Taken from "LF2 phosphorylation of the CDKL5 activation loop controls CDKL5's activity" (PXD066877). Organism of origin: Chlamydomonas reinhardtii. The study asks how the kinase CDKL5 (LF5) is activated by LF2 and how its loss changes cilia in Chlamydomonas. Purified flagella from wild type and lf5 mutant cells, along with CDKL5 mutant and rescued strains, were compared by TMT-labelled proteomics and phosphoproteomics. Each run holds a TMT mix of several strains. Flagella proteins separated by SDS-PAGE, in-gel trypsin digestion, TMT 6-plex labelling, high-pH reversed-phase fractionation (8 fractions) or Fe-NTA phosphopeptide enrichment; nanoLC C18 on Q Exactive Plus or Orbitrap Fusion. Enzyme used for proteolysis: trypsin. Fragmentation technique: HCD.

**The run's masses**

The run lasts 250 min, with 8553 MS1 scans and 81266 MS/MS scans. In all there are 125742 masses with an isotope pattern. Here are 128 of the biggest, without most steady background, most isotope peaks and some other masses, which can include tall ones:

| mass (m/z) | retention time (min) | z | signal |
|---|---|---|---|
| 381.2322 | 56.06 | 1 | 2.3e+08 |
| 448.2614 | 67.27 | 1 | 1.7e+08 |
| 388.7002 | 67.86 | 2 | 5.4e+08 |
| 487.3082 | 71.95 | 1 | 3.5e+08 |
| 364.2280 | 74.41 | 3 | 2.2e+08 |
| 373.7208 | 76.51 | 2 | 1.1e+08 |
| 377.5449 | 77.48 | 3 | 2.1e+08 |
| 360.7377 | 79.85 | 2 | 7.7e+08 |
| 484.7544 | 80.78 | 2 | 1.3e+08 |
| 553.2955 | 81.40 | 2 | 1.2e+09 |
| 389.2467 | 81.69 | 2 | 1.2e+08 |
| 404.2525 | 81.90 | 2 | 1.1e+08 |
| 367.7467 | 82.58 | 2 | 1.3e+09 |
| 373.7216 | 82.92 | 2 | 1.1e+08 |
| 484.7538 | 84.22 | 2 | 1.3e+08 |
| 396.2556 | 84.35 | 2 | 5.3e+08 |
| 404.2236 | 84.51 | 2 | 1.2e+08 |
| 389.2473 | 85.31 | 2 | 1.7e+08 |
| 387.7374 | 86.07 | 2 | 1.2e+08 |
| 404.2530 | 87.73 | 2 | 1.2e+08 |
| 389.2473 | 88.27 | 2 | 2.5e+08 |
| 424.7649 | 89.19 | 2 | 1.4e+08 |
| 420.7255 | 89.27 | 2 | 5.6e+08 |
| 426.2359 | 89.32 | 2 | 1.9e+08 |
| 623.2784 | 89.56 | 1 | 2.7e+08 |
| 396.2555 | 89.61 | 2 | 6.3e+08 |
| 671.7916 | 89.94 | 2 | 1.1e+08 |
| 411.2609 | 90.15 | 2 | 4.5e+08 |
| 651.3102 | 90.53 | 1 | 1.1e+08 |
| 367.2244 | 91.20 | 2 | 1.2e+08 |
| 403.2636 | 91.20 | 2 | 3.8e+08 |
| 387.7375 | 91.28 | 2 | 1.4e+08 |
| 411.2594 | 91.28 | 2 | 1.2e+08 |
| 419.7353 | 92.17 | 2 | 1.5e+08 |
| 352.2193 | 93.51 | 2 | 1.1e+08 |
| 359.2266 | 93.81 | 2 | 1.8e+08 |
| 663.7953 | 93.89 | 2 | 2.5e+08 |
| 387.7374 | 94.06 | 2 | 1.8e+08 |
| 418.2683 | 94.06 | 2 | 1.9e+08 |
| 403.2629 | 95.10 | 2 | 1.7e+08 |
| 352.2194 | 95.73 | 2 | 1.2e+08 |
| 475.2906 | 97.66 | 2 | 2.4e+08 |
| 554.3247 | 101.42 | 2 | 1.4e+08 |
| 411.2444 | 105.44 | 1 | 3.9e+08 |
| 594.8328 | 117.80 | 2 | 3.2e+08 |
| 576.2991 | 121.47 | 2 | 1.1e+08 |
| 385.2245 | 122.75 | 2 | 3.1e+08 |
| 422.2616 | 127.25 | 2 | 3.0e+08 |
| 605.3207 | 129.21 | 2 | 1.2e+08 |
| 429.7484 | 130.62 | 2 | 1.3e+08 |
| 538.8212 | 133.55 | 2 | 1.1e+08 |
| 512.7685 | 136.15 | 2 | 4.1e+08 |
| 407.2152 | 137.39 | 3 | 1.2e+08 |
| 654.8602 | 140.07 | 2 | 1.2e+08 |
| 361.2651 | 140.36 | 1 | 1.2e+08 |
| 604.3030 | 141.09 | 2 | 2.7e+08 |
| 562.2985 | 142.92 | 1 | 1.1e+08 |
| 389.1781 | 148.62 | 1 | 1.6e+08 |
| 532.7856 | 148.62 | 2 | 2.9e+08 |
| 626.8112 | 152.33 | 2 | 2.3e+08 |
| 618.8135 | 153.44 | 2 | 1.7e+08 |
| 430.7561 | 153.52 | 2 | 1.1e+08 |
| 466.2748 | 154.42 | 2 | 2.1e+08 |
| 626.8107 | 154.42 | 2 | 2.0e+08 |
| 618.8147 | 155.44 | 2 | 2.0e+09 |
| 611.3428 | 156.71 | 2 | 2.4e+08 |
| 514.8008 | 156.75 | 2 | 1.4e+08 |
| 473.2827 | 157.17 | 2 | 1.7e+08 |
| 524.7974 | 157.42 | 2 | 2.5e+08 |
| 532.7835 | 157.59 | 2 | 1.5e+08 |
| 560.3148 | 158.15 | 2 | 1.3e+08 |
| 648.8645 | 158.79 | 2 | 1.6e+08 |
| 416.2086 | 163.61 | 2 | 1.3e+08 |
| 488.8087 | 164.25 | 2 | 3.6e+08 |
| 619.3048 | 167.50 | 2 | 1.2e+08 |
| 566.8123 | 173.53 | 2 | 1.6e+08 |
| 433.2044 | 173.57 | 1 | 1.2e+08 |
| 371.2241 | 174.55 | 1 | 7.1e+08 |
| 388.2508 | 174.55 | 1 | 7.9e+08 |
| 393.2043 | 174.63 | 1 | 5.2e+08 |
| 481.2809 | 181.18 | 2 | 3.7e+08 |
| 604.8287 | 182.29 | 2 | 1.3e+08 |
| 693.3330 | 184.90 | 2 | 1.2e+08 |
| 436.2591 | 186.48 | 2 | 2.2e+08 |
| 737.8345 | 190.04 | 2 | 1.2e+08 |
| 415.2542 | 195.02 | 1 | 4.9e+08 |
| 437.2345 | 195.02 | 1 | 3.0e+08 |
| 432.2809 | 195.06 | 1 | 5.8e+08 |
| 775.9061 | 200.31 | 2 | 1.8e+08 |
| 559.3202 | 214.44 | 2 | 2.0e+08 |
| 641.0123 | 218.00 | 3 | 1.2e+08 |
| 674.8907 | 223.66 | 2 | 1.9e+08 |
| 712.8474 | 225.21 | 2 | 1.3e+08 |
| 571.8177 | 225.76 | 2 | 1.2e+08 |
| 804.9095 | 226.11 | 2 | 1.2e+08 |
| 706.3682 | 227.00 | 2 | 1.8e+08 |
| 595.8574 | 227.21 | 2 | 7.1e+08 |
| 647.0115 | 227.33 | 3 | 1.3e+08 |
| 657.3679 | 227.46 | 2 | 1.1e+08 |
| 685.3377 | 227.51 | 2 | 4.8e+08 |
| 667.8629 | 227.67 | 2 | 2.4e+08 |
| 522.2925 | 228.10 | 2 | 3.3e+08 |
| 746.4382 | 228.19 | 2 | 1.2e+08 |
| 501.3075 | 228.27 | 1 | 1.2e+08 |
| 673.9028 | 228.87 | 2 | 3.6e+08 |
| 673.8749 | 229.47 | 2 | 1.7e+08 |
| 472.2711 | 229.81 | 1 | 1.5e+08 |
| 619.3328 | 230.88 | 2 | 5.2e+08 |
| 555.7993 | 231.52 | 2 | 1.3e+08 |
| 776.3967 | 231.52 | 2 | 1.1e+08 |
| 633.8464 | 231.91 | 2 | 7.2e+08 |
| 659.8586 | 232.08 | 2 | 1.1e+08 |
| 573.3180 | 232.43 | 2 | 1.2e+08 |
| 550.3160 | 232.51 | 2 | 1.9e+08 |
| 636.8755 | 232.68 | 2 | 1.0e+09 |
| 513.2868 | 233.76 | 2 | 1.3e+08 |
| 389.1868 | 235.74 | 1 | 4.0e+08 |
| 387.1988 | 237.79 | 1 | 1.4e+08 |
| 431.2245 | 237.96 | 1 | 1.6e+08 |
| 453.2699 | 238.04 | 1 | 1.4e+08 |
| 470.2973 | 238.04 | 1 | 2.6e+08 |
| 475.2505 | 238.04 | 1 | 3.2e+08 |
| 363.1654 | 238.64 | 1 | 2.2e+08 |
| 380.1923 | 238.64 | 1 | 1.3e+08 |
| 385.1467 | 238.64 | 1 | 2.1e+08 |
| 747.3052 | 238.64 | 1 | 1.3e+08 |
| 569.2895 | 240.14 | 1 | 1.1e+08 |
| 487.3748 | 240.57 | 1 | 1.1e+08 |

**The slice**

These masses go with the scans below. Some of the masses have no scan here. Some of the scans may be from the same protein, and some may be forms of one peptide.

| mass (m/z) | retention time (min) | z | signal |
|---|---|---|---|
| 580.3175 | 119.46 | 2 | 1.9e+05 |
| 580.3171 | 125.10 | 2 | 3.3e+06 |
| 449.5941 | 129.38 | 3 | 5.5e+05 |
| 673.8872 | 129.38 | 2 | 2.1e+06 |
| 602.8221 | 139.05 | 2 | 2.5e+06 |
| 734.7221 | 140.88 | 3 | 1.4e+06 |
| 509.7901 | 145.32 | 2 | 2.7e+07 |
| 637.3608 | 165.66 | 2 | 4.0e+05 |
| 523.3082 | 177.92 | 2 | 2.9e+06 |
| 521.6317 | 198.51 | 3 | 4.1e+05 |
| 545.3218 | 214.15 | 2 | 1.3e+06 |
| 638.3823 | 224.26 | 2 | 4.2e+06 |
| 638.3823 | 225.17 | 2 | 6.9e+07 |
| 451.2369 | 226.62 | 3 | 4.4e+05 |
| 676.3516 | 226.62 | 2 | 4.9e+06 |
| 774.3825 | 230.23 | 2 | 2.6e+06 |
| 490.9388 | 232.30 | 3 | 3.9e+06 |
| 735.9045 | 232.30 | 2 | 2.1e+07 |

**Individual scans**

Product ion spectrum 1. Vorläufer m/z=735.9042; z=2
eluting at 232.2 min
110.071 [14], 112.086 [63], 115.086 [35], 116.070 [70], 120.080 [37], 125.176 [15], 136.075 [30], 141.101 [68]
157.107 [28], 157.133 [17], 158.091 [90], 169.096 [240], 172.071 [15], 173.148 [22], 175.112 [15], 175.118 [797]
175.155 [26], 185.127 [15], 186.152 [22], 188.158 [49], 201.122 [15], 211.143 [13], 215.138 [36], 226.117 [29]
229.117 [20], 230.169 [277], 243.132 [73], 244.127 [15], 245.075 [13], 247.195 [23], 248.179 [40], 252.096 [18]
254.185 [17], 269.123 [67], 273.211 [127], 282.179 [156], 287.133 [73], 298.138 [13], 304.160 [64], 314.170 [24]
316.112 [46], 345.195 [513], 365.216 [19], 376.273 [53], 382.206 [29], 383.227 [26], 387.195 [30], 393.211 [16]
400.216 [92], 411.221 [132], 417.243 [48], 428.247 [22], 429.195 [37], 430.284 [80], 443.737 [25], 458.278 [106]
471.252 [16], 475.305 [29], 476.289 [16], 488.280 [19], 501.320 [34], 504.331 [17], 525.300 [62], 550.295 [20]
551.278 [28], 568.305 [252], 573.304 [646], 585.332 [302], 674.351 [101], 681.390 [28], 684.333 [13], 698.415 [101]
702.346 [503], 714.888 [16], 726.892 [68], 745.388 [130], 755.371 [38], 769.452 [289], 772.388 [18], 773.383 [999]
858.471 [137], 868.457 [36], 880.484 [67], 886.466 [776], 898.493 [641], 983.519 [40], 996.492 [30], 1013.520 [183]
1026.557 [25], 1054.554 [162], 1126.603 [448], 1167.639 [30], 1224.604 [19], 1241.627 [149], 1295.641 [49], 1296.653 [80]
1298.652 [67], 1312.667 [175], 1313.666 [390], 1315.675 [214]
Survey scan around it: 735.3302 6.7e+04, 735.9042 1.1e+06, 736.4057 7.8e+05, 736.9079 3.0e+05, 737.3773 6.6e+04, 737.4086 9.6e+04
Best candidate: [+229.1629]-DLDEALPALER
Est. probability: 0.99
Source protein: Uncharacterized protein (CHLRE_09g392282v5, A0A2K3DE97)
Peak identities: 175.118 -> y1+; 304.160 -> y2+; 417.243 -> y3+; 488.280 -> y4+; 585.332 -> y5+; 698.415 -> y6+; 769.452 -> y7+; 898.493 -> y8+; 1013.520 -> y9+; 1126.603 -> y10+; 345.195 -> b1+; 458.278 -> b2+; 573.304 -> b3+; 702.346 -> b4+; 773.383 -> b5+; 886.466 -> b6+; 983.519 -> b7+; 1054.554 -> b8+; 1167.639 -> b9+; 157.107 -> y1-H2O+; 158.091 -> y1-NH3+; 287.133 -> y2-NH3+; 400.216 -> y3-NH3+; 471.252 -> y4-NH3+; 568.305 -> y5-NH3+; 681.390 -> y6-NH3+; 880.484 -> y8-H2O+; 996.492 -> y9-NH3+; 684.333 -> b4-H2O+; 755.371 -> b5-H2O+; 868.457 -> b6-H2O+; 430.284 -> a2+; 674.351 -> a4+; 745.388 -> a5+; 858.471 -> a6+; 1026.557 -> a8+; 726.892 -> p-H2O++; 141.101 -> int PA-CO; 157.133 -> int AL-CO; 169.096 -> int PA; 185.127 -> int AL; 201.122 -> int LD-CO; 211.143 -> int LP; 215.138 -> int LE-CO; 229.117 -> int LD; 243.132 -> int LE; 245.075 -> int DE; 282.179 -> int ALP; 314.170 -> int EAL; 316.112 -> int DEA; 411.221 -> int EALP; 429.195 -> int LDEA; 112.086 -> imm R-NH3; 230.169 -> intact tag

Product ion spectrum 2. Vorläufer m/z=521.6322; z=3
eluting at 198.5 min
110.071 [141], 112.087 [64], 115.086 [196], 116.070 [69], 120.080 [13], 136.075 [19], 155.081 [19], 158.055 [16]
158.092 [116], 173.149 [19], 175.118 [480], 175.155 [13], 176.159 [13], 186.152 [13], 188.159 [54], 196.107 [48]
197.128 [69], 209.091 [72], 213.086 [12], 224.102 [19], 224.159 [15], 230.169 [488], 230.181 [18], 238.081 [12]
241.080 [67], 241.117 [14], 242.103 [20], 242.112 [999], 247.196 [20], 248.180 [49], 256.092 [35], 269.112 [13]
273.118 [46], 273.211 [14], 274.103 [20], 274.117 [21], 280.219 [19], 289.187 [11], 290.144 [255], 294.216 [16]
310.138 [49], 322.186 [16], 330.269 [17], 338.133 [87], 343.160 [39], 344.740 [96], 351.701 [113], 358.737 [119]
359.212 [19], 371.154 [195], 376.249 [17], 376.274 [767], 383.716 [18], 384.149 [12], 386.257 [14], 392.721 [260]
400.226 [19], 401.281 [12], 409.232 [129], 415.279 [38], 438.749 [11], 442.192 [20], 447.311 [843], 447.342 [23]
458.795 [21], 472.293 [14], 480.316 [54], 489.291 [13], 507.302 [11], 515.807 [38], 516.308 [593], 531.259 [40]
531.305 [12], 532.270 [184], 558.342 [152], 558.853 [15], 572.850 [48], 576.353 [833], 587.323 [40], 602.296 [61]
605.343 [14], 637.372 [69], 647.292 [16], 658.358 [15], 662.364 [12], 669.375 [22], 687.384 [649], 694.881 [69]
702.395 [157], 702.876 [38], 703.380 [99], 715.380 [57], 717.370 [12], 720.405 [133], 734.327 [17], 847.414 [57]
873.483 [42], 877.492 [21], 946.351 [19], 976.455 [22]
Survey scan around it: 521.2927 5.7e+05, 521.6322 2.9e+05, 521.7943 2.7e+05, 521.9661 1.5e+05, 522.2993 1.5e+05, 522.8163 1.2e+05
Best candidate: [+229.1629]-K[+229.1629]ELSDIEDR
Est. probability: 0.99
Source protein: Uncharacterized protein (CHLRE_09g392282v5, A0A2K3DE97)
Peak identities: 175.118 -> y1+; 290.144 -> y2+; 532.270 -> y4+; 647.292 -> y5+; 734.327 -> y6+; 847.414 -> y7+; 976.455 -> y8+; 294.216 -> b1++; 358.737 -> b2++; 415.279 -> b3++; 458.795 -> b4++; 516.308 -> b5++; 572.850 -> b6++; 637.372 -> b7++; 694.881 -> b8++; 158.092 -> y1-NH3+; 273.118 -> y2-NH3+; 507.302 -> b5-H2O++; 112.087 -> imm R-NH3; 230.169 -> intact tag

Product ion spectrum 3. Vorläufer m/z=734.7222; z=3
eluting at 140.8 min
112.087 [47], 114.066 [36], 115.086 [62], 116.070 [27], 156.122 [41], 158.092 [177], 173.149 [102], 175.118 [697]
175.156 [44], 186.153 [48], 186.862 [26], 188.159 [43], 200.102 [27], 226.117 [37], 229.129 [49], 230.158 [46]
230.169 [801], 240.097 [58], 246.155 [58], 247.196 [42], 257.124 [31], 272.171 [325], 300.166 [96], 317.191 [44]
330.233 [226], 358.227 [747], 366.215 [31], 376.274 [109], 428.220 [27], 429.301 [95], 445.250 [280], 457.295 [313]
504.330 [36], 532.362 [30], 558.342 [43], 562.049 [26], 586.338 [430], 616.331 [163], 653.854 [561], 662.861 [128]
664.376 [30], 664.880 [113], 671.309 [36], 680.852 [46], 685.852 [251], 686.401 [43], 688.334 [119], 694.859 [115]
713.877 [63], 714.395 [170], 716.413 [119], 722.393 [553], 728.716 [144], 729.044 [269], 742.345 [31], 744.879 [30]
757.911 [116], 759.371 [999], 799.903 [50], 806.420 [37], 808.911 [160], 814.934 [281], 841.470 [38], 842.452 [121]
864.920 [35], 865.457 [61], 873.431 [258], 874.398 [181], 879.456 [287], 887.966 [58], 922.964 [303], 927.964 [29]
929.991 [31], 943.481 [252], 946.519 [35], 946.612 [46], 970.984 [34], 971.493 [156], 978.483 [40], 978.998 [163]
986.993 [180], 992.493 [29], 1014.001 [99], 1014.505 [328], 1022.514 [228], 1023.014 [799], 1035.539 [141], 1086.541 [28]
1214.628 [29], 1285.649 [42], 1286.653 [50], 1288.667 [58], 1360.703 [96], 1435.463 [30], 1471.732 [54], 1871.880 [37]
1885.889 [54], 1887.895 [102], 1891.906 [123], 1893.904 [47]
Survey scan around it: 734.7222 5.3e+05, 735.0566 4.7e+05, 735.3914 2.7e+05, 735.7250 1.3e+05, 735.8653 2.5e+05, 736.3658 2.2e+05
Best candidate: [+229.1629]-QVEQQEK[+229.1629]DANEQAAR
Est. probability: 0.99
Source protein: Uncharacterized protein (CHLRE_09g392282v5, A0A2K3DE97)
Peak identities: 175.118 -> y1+; 246.155 -> y2+; 317.191 -> y3+; 445.250 -> y4+; 688.334 -> y6+; 759.371 -> y7+; 874.398 -> y8+; 616.331 -> y9++; 1360.703 -> y10+; 680.852 -> y10++; 744.879 -> y11++; 808.911 -> y12++; 873.431 -> y13++; 922.964 -> y14++; 358.227 -> b1+; 457.295 -> b2+; 586.338 -> b3+; 714.395 -> b4+; 842.452 -> b5+; 971.493 -> b6+; 664.880 -> b7++; 722.393 -> b8++; 757.911 -> b9++; 814.934 -> b10++; 879.456 -> b11++; 943.481 -> b12++; 978.998 -> b13++; 158.092 -> y1-NH3+; 229.129 -> y2-NH3+; 300.166 -> y3-NH3+; 428.220 -> y4-NH3+; 671.309 -> y6-NH3+; 742.345 -> y7-NH3+; 1214.628 -> y9-NH3+; 1471.732 -> y11-NH3+; 799.903 -> y12-H2O++; 864.920 -> y13-NH3++; 713.877 -> b8-NH3++; 806.420 -> b10-NH3++; 330.233 -> a1+; 429.301 -> a2+; 558.342 -> a3+; 686.401 -> a4+; 728.716 -> p-H2O+++; 729.044 -> p-NH3+++; 200.102 -> int QA; 257.124 -> int QQ; 112.087 -> imm R-NH3; 230.169 -> intact tag

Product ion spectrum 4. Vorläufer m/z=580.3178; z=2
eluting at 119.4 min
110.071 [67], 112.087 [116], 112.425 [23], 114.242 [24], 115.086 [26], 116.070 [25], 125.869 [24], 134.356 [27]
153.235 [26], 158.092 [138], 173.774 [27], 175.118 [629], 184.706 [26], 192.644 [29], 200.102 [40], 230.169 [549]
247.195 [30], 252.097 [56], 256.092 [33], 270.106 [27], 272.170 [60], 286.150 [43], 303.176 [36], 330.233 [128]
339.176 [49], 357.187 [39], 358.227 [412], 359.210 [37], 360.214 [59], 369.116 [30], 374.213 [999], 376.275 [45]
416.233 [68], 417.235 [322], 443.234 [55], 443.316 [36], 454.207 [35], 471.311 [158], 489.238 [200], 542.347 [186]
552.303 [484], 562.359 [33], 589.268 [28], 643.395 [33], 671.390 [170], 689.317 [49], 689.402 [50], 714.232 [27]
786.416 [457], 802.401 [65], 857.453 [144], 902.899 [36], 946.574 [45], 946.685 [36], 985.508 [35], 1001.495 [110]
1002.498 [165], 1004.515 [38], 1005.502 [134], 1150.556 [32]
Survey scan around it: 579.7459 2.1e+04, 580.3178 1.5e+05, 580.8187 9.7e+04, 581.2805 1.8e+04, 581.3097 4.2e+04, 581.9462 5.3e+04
Best candidate: [+229.1629]-QIAEDAQR
Est. probability: 0.98
Source protein: Uncharacterized protein (CHLRE_09g392282v5, A0A2K3DE97)
Peak identities: 175.118 -> y1+; 303.176 -> y2+; 374.213 -> y3+; 489.238 -> y4+; 689.317 -> y6+; 802.401 -> y7+; 358.227 -> b1+; 471.311 -> b2+; 542.347 -> b3+; 671.390 -> b4+; 786.416 -> b5+; 857.453 -> b6+; 985.508 -> b7+; 158.092 -> y1-NH3+; 286.150 -> y2-NH3+; 357.187 -> y3-NH3+; 330.233 -> a1+; 443.316 -> a2+; 643.395 -> a4+; 200.102 -> int AQ; 112.087 -> imm R-NH3; 230.169 -> intact tag

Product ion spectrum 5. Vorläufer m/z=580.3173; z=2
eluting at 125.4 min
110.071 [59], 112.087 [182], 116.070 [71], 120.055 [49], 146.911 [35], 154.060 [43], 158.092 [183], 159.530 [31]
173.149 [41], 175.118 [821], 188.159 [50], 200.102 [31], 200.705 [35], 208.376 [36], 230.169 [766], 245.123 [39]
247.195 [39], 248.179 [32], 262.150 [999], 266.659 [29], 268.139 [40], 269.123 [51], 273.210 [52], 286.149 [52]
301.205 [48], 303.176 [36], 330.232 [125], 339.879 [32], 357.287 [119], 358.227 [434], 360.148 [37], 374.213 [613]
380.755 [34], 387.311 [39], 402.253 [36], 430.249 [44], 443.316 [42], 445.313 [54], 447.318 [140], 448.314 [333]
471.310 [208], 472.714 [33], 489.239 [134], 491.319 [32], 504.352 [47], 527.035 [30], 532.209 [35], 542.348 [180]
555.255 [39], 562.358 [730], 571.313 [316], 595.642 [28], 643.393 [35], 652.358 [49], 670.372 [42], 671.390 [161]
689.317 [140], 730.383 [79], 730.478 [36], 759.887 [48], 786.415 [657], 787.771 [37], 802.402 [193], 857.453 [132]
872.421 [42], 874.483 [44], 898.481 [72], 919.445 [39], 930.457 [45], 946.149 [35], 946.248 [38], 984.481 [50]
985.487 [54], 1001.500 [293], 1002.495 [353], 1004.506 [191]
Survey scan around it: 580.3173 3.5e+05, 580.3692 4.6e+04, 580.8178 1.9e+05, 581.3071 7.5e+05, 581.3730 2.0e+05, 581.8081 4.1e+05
Same precursor as scan 4, but 6 min later. The peaks in common include scan 4's b5+, b6+, y1+, y2+, y3+, y4+, y6+ and y7+.
Best candidate: [+229.1629]-QIAEDAQR
Est. probability: 0.95
Source protein: Uncharacterized protein (CHLRE_09g392282v5, A0A2K3DE97)
Peak identities: 175.118 -> y1+; 303.176 -> y2+; 374.213 -> y3+; 489.239 -> y4+; 245.123 -> y4++; 689.317 -> y6+; 802.402 -> y7+; 358.227 -> b1+; 471.310 -> b2+; 542.348 -> b3+; 671.390 -> b4+; 786.415 -> b5+; 857.453 -> b6+; 158.092 -> y1-NH3+; 286.149 -> y2-NH3+; 330.232 -> a1+; 443.316 -> a2+; 643.393 -> a4+; 571.313 -> p-H2O++; 200.102 -> int AQ; 112.087 -> imm R-NH3; 230.169 -> intact tag

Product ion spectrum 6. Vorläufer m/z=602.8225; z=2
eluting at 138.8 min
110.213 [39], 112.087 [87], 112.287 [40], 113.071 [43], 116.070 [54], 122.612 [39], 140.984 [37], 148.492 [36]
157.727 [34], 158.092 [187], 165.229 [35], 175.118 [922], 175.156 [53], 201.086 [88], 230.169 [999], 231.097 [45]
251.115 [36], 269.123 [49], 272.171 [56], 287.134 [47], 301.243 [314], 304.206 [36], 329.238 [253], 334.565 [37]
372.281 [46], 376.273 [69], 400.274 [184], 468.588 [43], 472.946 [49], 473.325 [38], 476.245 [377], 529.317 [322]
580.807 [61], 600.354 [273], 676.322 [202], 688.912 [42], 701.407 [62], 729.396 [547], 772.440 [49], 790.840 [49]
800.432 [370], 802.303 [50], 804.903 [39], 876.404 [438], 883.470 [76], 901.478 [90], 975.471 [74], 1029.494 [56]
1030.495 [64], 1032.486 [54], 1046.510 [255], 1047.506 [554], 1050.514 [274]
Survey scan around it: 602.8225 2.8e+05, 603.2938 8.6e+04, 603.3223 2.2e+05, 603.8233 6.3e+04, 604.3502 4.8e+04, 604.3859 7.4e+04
Best candidate: [+229.1629]-VAEAEATER
Est. probability: 0.99
Source protein: Uncharacterized protein (CHLRE_09g392282v5, A0A2K3DE97)
Peak identities: 175.118 -> y1+; 476.245 -> y4+; 676.322 -> y6+; 876.404 -> y8+; 329.238 -> b1+; 400.274 -> b2+; 529.317 -> b3+; 600.354 -> b4+; 729.396 -> b5+; 800.432 -> b6+; 901.478 -> b7+; 158.092 -> y1-NH3+; 287.134 -> y2-NH3+; 883.470 -> b7-H2O+; 301.243 -> a1+; 372.281 -> a2+; 772.440 -> a6+; 201.086 -> int AE; 231.097 -> int TE; 112.087 -> imm R-NH3; 230.169 -> intact tag

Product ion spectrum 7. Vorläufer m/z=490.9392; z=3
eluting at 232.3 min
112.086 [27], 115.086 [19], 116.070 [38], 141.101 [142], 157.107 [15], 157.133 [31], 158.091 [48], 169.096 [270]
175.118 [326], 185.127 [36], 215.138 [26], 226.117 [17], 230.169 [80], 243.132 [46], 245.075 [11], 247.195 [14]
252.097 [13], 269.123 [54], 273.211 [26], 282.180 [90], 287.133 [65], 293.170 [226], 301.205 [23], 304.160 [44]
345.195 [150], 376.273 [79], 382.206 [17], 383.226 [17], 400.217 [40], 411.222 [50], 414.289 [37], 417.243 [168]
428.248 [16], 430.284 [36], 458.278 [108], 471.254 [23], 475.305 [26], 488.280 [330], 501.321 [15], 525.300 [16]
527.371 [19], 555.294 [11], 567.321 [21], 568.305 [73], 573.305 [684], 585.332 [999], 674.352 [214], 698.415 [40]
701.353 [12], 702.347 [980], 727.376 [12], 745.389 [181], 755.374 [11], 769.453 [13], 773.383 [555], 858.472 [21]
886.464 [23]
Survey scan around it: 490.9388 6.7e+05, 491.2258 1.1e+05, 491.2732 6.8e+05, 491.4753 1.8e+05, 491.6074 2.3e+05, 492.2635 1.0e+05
Same neutral mass as scan 1, in a different charge state and at about the same time. The peaks in common include that scan's b6+, y1+, y2+, y3+, y4+, y5+, y6+ and y7+.
Best candidate: [+229.1629]-DLDEALPALER
Est. probability: 0.99
Source protein: Uncharacterized protein (CHLRE_09g392282v5, A0A2K3DE97)
Peak identities: 175.118 -> y1+; 304.160 -> y2+; 417.243 -> y3+; 488.280 -> y4+; 585.332 -> y5+; 293.170 -> y5++; 698.415 -> y6+; 769.453 -> y7+; 345.195 -> b1+; 458.278 -> b2+; 573.305 -> b3+; 702.347 -> b4+; 773.383 -> b5+; 886.464 -> b6+; 157.107 -> y1-H2O+; 158.091 -> y1-NH3+; 287.133 -> y2-NH3+; 400.217 -> y3-NH3+; 471.254 -> y4-NH3+; 567.321 -> y5-H2O+; 568.305 -> y5-NH3+; 555.294 -> b3-H2O+; 755.374 -> b5-H2O+; 430.284 -> a2+; 674.352 -> a4+; 745.389 -> a5+; 858.472 -> a6+; 141.101 -> int PA-CO; 157.133 -> int AL-CO; 169.096 -> int PA; 185.127 -> int AL; 215.138 -> int LE-CO; 243.132 -> int LE; 245.075 -> int DE; 282.180 -> int ALP; 411.222 -> int EALP; 112.086 -> imm R-NH3; 230.169 -> intact tag

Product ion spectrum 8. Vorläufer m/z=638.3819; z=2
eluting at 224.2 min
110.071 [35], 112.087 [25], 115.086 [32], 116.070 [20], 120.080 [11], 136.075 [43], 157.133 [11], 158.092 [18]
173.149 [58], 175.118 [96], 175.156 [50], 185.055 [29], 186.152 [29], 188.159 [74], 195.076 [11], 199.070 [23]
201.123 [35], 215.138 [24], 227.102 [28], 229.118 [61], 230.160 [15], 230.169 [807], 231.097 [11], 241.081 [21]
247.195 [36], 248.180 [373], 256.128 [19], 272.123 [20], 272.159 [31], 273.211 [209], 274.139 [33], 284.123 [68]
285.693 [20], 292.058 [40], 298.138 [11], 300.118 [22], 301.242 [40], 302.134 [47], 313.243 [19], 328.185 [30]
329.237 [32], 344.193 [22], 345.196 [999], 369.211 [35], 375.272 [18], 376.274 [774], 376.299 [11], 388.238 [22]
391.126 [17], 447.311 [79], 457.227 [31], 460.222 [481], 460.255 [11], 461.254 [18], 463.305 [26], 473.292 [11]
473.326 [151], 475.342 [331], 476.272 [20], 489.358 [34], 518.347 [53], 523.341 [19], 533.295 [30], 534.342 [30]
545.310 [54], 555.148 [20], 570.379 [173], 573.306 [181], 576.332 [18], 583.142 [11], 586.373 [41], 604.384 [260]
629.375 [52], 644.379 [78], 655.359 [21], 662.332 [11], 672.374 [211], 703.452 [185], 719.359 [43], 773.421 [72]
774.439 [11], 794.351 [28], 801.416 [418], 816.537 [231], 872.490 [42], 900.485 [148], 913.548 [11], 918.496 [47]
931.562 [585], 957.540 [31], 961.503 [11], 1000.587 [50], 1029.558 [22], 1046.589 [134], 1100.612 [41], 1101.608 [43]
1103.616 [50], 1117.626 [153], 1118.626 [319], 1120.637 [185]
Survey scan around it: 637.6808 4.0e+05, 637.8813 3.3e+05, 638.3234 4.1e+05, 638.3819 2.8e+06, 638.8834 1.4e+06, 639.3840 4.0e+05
Best candidate: [+229.1629]-N[+0.9840]DIVEVK[+229.1629]
Est. probability: 0.99
Source protein: Uncharacterized protein (CHLRE_09g392282v5, A0A2K3DE97)
Peak identities: 376.274 -> y1+; 475.342 -> y2+; 604.384 -> y3+; 703.452 -> y4+; 816.537 -> y5+; 931.562 -> y6+; 345.196 -> b1+; 460.222 -> b2+; 573.306 -> b3+; 672.374 -> b4+; 801.416 -> b5+; 900.485 -> b6+; 586.373 -> y3-H2O+; 913.548 -> y6-H2O+; 545.310 -> a3+; 644.379 -> a4+; 773.421 -> a5+; 872.490 -> a6+; 629.375 -> p-H2O++; 201.123 -> int DI-CO; 229.118 -> int DI; 328.185 -> int DIV; 457.227 -> int DIVE; 230.169 -> intact tag

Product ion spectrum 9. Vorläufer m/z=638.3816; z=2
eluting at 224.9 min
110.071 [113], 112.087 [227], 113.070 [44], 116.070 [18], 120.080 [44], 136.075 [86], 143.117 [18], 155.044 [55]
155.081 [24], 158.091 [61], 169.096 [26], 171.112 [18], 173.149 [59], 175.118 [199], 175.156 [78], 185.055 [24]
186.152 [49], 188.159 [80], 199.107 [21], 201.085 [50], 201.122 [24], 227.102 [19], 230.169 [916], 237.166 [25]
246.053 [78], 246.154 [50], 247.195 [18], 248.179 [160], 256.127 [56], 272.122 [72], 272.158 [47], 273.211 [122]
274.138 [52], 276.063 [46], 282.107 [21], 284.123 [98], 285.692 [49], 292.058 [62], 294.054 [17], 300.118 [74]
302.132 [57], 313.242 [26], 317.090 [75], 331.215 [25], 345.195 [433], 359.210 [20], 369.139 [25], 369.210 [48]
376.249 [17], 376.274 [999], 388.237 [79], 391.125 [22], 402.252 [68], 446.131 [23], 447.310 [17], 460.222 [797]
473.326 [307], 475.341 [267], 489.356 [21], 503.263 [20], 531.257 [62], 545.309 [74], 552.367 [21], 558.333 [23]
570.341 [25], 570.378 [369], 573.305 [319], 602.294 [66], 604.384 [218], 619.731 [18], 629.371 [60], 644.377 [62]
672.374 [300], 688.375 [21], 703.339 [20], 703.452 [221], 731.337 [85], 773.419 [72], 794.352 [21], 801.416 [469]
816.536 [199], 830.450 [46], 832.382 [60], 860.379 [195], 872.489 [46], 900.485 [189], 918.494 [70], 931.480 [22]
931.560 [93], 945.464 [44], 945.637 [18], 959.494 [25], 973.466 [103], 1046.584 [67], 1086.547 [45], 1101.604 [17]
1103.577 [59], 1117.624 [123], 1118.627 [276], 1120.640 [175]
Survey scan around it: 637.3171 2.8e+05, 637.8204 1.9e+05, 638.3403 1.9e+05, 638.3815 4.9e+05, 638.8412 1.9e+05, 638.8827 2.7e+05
The same precursor as scan 8. Recurring here: that scan's b5+, b6+, y1+, y2+, y3+, y4+, y5+ and y6+.
Best candidate: [+229.1629]-N[+0.9840]DIVEVK[+229.1629]
Est. probability: 0.99
Source protein: Uncharacterized protein (CHLRE_09g392282v5, A0A2K3DE97)
Peak identities: 376.274 -> y1+; 475.341 -> y2+; 604.384 -> y3+; 703.452 -> y4+; 816.536 -> y5+; 931.560 -> y6+; 345.195 -> b1+; 460.222 -> b2+; 573.305 -> b3+; 672.374 -> b4+; 801.416 -> b5+; 900.485 -> b6+; 545.309 -> a3+; 644.377 -> a4+; 773.419 -> a5+; 872.489 -> a6+; 629.371 -> p-H2O++; 230.169 -> intact tag

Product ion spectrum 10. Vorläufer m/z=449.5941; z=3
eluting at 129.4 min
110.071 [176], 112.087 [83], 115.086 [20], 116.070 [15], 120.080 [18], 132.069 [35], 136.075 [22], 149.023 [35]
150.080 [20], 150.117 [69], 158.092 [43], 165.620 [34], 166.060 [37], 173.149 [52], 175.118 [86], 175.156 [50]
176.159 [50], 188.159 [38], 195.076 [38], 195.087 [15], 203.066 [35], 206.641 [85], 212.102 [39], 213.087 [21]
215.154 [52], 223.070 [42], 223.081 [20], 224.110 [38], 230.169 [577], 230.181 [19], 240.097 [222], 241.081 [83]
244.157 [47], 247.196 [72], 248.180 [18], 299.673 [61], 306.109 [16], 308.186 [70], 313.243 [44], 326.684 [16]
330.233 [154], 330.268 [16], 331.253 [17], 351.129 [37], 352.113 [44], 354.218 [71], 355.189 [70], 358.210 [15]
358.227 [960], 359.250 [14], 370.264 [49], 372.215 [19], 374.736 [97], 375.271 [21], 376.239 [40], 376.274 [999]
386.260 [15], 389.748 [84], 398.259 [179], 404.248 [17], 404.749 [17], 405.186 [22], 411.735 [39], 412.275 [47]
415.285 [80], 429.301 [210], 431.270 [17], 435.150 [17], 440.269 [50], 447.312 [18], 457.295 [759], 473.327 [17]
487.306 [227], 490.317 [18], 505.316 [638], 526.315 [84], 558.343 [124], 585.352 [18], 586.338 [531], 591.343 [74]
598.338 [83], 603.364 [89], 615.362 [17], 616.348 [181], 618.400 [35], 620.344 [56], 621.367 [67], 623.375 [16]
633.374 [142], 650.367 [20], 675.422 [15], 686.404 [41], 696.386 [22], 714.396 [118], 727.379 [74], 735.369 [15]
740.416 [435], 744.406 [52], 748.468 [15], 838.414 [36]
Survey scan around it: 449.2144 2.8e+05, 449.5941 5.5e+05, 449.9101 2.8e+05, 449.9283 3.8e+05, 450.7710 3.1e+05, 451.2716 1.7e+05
Against scan 3, this peptide measures about 855.38 Da lighter. Recurring here: that scan's b1+, b2+, b3+ and b4+. Moved by the same mass: scan 3's y10+ to 505.316 (y2+ here).
Best candidate: [+229.1629]-QVEQQEK[+229.1629]
Est. probability: 0.95
Source protein: Uncharacterized protein (CHLRE_09g392282v5, A0A2K3DE97)
Peak identities: 376.274 -> y1+; 505.316 -> y2+; 633.374 -> y3+; 358.227 -> b1+; 457.295 -> b2+; 586.338 -> b3+; 714.396 -> b4+; 359.250 -> y1-NH3+; 487.306 -> y2-H2O+; 244.157 -> y2-H2O++; 615.362 -> y3-H2O+; 616.348 -> y3-NH3+; 308.186 -> y3-H2O++; 744.406 -> y4-NH3+; 372.215 -> y4-H2O++; 440.269 -> b2-NH3+; 696.386 -> b4-H2O+; 330.233 -> a1+; 429.301 -> a2+; 558.343 -> a3+; 686.404 -> a4+; 230.169 -> intact tag

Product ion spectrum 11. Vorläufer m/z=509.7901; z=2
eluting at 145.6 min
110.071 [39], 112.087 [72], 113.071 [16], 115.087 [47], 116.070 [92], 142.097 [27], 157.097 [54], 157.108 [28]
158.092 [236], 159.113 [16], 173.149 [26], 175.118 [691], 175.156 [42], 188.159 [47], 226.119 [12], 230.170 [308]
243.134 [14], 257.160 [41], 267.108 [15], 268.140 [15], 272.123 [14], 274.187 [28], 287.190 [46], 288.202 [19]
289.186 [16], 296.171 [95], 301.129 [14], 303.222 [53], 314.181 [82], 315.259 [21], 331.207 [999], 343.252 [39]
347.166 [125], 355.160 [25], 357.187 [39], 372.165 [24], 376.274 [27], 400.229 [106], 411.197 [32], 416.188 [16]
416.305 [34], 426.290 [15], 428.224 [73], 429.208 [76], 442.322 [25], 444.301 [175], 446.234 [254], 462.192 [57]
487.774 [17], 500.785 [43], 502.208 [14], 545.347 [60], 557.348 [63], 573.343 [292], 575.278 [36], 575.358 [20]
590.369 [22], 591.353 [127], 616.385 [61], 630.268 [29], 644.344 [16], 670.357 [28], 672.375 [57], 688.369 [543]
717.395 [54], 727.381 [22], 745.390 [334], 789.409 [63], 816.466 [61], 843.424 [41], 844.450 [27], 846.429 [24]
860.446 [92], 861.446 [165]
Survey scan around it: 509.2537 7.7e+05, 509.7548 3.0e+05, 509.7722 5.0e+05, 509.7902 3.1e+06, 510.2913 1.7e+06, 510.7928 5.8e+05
Best candidate: [+229.1629]-TLEN[+0.9840]GVR
Est. probability: 0.95
Source protein: Uncharacterized protein (CHLRE_09g392282v5, A0A2K3DE97)
Peak identities: 175.118 -> y1+; 274.187 -> y2+; 331.207 -> y3+; 446.234 -> y4+; 575.278 -> y5+; 444.301 -> b2+; 573.343 -> b3+; 688.369 -> b4+; 745.390 -> b5+; 157.108 -> y1-H2O+; 158.092 -> y1-NH3+; 257.160 -> y2-NH3+; 314.181 -> y3-NH3+; 428.224 -> y4-H2O+; 429.208 -> y4-NH3+; 426.290 -> b2-H2O+; 670.357 -> b4-H2O+; 727.381 -> b5-H2O+; 303.222 -> a1+; 416.305 -> a2+; 545.347 -> a3+; 717.395 -> a5+; 500.785 -> p-H2O++; 157.097 -> int GV; 243.134 -> int LE; 272.123 -> int N[+0.9840]GV; 112.087 -> imm R-NH3; 230.170 -> intact tag

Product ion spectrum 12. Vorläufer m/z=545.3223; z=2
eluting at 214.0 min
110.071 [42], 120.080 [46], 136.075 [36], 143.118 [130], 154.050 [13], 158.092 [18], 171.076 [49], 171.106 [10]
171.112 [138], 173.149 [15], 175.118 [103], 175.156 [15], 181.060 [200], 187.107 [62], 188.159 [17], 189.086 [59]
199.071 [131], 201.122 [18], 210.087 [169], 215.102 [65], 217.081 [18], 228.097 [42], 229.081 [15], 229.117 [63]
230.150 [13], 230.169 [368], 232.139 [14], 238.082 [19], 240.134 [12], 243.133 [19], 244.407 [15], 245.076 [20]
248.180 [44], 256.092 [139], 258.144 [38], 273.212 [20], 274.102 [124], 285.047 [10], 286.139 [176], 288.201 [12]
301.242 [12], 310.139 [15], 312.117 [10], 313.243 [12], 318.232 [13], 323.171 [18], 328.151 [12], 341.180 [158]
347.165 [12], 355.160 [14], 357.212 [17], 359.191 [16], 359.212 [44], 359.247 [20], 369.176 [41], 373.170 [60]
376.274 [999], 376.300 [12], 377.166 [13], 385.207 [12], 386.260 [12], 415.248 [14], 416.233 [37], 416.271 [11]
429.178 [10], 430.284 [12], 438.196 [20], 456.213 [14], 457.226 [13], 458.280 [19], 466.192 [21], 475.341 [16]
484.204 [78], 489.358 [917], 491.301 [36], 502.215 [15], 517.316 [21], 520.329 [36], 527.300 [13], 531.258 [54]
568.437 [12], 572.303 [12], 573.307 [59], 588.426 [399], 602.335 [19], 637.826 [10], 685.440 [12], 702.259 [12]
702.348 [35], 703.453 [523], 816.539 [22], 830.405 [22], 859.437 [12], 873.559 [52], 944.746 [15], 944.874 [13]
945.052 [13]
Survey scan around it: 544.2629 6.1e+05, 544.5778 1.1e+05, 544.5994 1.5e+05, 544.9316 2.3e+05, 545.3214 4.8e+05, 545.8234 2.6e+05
Best candidate: ESGLDVIK[+229.1629]
Est. probability: 0.99
Source protein: Uncharacterized protein (CHLRE_09g392282v5, A0A2K3DE97)
Peak identities: 376.274 -> y1+; 489.358 -> y2+; 588.426 -> y3+; 703.453 -> y4+; 816.539 -> y5+; 873.559 -> y6+; 217.081 -> b2+; 274.102 -> b3+; 502.215 -> b5+; 359.247 -> y1-NH3+; 685.440 -> y4-H2O+; 199.071 -> b2-H2O+; 256.092 -> b3-H2O+; 369.176 -> b4-H2O+; 484.204 -> b5-H2O+; 189.086 -> a2+; 143.118 -> int GL-CO; 171.112 -> int GL; 187.107 -> int DV-CO; 201.122 -> int LD-CO; 215.102 -> int DV; 229.117 -> int LD; 240.134 -> int SGL-H2O; 258.144 -> int SGL; 286.139 -> int GLD; 373.170 -> int SGLD; 385.207 -> int GLDV; 230.169 -> intact tag

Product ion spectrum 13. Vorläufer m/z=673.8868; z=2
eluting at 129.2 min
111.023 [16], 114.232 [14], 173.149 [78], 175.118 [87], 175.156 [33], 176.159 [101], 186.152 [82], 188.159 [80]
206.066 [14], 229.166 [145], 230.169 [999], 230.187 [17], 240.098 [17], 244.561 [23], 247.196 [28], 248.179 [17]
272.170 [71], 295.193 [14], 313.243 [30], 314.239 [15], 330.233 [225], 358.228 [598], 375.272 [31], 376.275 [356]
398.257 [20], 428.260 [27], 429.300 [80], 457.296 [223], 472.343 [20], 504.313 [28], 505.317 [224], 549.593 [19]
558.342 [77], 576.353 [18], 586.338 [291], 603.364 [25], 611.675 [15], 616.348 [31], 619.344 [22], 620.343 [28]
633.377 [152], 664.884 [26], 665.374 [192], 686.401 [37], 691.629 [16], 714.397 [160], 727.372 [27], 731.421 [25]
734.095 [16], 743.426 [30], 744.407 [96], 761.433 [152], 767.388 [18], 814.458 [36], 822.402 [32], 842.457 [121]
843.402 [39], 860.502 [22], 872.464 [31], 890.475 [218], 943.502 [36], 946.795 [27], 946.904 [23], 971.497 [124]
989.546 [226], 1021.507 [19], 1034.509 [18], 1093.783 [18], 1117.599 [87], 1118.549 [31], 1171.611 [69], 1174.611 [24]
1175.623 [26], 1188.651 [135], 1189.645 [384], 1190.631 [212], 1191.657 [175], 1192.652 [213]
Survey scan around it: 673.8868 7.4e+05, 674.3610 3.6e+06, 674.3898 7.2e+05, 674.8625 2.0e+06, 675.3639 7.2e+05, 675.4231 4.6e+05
The same neutral mass as scan 10, at another charge and at about the same time. Recurring here: scan 10's b1+, b2+, b3+, b4+, y1+, y2+ and y3+.
Best candidate: [+229.1629]-QVEQQEK[+229.1629]
Est. probability: 0.99
Source protein: Uncharacterized protein (CHLRE_09g392282v5, A0A2K3DE97)
Peak identities: 376.275 -> y1+; 505.317 -> y2+; 633.377 -> y3+; 761.433 -> y4+; 890.475 -> y5+; 989.546 -> y6+; 358.228 -> b1+; 457.296 -> b2+; 586.338 -> b3+; 714.397 -> b4+; 842.457 -> b5+; 971.497 -> b6+; 616.348 -> y3-NH3+; 743.426 -> y4-H2O+; 744.407 -> y4-NH3+; 872.464 -> y5-H2O+; 330.233 -> a1+; 429.300 -> a2+; 558.342 -> a3+; 686.401 -> a4+; 814.458 -> a5+; 943.502 -> a6+; 664.884 -> p-H2O++; 665.374 -> p-NH3++; 230.169 -> intact tag

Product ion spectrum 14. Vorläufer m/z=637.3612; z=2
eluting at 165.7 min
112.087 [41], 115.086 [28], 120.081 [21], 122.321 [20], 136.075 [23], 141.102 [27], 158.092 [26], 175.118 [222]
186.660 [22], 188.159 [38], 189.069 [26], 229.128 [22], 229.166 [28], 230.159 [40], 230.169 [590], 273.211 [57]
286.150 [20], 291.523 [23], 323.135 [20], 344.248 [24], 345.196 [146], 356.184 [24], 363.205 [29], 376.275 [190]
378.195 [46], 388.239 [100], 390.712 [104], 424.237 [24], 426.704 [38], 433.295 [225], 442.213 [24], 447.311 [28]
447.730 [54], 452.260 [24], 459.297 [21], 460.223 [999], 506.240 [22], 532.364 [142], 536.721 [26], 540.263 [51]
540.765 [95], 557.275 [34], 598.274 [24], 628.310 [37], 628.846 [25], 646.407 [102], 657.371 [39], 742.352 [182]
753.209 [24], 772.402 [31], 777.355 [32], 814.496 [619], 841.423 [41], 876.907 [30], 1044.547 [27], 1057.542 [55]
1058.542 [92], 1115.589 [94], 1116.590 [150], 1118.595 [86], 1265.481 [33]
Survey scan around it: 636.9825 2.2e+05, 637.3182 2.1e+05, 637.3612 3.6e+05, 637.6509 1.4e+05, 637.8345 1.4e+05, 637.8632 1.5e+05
Best candidate: [+229.1629]-DDPANVGK[+229.1629]
Est. probability: 0.99
Source protein: Uncharacterized protein (CHLRE_09g392282v5, A0A2K3DE97)
Peak identities: 376.275 -> y1+; 433.295 -> y2+; 532.364 -> y3+; 646.407 -> y4+; 814.496 -> y6+; 345.196 -> b1+; 460.223 -> b2+; 557.275 -> b3+; 628.310 -> b4+; 742.352 -> b5+; 841.423 -> b6+; 442.213 -> b2-H2O+; 628.846 -> p-NH3++; 230.169 -> intact tag

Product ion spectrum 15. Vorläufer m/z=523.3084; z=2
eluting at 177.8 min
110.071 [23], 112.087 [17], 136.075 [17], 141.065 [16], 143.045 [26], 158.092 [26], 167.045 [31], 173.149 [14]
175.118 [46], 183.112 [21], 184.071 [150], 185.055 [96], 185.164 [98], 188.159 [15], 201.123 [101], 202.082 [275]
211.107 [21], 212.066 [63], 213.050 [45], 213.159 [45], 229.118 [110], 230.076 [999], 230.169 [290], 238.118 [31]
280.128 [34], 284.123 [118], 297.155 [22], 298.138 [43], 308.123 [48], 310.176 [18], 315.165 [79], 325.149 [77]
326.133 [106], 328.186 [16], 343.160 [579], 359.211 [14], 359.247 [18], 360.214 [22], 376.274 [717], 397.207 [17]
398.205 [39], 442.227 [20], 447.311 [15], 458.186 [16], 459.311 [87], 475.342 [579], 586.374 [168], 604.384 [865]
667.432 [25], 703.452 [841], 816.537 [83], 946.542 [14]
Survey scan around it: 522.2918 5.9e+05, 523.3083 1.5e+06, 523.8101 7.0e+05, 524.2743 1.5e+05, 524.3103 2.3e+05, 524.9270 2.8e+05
Against scan 9, the neutral mass is about 230.15 Da lighter. Recurring here: that scan's y1+, y2+, y3+, y4+ and y5+. Shifted by that mass: scan 9's b2+ to 230.076, b3+ to 343.160, b4+ to 442.227.
Best candidate: NDIVEVK[+229.1629]
Est. probability: 0.98
Source protein: Uncharacterized protein (CHLRE_09g392282v5, A0A2K3DE97)
Peak identities: 376.274 -> y1+; 475.342 -> y2+; 604.384 -> y3+; 703.452 -> y4+; 816.537 -> y5+; 230.076 -> b2+; 343.160 -> b3+; 442.227 -> b4+; 359.247 -> y1-NH3+; 586.374 -> y3-H2O+; 212.066 -> b2-H2O+; 213.050 -> b2-NH3+; 325.149 -> b3-H2O+; 326.133 -> b3-NH3+; 202.082 -> a2+; 315.165 -> a3+; 185.164 -> int IV-CO; 201.123 -> int DI-CO; 213.159 -> int IV; 229.118 -> int DI; 328.186 -> int DIV; 230.169 -> intact tag

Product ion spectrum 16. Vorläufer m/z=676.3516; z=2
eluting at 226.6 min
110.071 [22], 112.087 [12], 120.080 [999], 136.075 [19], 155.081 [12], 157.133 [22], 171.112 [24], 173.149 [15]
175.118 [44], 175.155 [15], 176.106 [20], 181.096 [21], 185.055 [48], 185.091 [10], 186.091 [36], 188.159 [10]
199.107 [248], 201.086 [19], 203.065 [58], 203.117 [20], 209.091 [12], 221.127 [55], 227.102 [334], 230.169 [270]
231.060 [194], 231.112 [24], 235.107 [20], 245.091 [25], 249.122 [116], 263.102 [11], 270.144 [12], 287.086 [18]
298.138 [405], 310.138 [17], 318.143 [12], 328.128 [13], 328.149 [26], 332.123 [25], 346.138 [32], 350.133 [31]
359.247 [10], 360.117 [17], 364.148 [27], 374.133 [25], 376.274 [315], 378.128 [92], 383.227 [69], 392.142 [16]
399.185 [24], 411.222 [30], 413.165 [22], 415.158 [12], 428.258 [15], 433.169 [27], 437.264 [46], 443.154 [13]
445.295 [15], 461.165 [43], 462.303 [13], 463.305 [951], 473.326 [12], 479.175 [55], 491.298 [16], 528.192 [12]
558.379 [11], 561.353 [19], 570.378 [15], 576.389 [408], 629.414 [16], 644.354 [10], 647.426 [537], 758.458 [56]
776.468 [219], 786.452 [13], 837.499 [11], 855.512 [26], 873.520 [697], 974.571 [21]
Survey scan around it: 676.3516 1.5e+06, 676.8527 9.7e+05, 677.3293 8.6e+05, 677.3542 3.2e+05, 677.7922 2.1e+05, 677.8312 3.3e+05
Best candidate: DDFTPEAISK[+229.1629]
Est. probability: 0.99
Source protein: Uncharacterized protein (CHLRE_09g392282v5, A0A2K3DE97)
Peak identities: 376.274 -> y1+; 463.305 -> y2+; 576.389 -> y3+; 647.426 -> y4+; 776.468 -> y5+; 873.520 -> y6+; 437.264 -> y6++; 974.571 -> y7+; 231.060 -> b2+; 378.128 -> b3+; 479.175 -> b4+; 359.247 -> y1-NH3+; 445.295 -> y2-H2O+; 558.379 -> y3-H2O+; 629.414 -> y4-H2O+; 758.458 -> y5-H2O+; 855.512 -> y6-H2O+; 428.258 -> y6-H2O++; 360.117 -> b3-H2O+; 461.165 -> b4-H2O+; 203.065 -> a2+; 350.133 -> a3+; 171.112 -> int TP-CO; 181.096 -> int TP-H2O; 199.107 -> int TP; 201.086 -> int EA; 209.091 -> int PE-H2O; 221.127 -> int FT-CO; 227.102 -> int PE; 231.112 -> int FT-H2O; 235.107 -> int DF-CO; 249.122 -> int FT; 263.102 -> int DF; 298.138 -> int PEA; 310.138 -> int TPE-H2O; 328.149 -> int TPE; 346.138 -> int DFT-H2O; 364.148 -> int DFT; 399.185 -> int TPEA; 411.222 -> int PEAI; 120.080 -> imm F; 230.169 -> intact tag

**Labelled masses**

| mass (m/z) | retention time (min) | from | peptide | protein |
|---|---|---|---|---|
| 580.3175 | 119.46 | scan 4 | [+229.1629]-QIAEDAQR | Uncharacterized protein (A0A2K3DE97) |
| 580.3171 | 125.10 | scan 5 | [+229.1629]-QIAEDAQR | Uncharacterized protein (A0A2K3DE97) |
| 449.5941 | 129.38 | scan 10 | [+229.1629]-QVEQQEK[+229.1629] | Uncharacterized protein (A0A2K3DE97) |
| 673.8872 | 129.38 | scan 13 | [+229.1629]-QVEQQEK[+229.1629] | Uncharacterized protein (A0A2K3DE97) |
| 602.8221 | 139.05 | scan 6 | [+229.1629]-VAEAEATER | Uncharacterized protein (A0A2K3DE97) |
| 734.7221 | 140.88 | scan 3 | [+229.1629]-QVEQQEK[+229.1629]DANEQAAR | Uncharacterized protein (A0A2K3DE97) |
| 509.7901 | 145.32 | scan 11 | [+229.1629]-TLEN[+0.9840]GVR | Uncharacterized protein (A0A2K3DE97) |
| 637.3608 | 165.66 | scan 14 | [+229.1629]-DDPANVGK[+229.1629] | Uncharacterized protein (A0A2K3DE97) |
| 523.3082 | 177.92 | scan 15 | NDIVEVK[+229.1629] | Uncharacterized protein (A0A2K3DE97) |
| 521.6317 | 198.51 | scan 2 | [+229.1629]-K[+229.1629]ELSDIEDR | Uncharacterized protein (A0A2K3DE97) |
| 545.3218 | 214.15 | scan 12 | ESGLDVIK[+229.1629] | Uncharacterized protein (A0A2K3DE97) |
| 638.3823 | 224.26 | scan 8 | [+229.1629]-N[+0.9840]DIVEVK[+229.1629] | Uncharacterized protein (A0A2K3DE97) |
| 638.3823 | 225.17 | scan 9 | [+229.1629]-N[+0.9840]DIVEVK[+229.1629] | Uncharacterized protein (A0A2K3DE97) |
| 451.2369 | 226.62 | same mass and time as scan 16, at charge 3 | DDFTPEAISK[+229.1629] | Uncharacterized protein (A0A2K3DE97) |
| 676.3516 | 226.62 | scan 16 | DDFTPEAISK[+229.1629] | Uncharacterized protein (A0A2K3DE97) |
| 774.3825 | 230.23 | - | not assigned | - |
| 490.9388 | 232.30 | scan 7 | [+229.1629]-DLDEALPALER | Uncharacterized protein (A0A2K3DE97) |
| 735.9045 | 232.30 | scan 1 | [+229.1629]-DLDEALPALER | Uncharacterized protein (A0A2K3DE97) |

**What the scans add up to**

- Scans 1, 2, 3, 4, 5, 6, 7, 8, 9, 10, 11, 12, 13, 14, 15 and 16: 11 peptides of Uncharacterized protein (CHLRE_09g392282v5, A0A2K3DE97). These scans cover residues 2773-2787, 2790-2808, 2819-2825, 2853-2860, 2906-2915, 3137-3144, 3153-3159, 3272-3280 and 3316-3324 of its 4165 residues.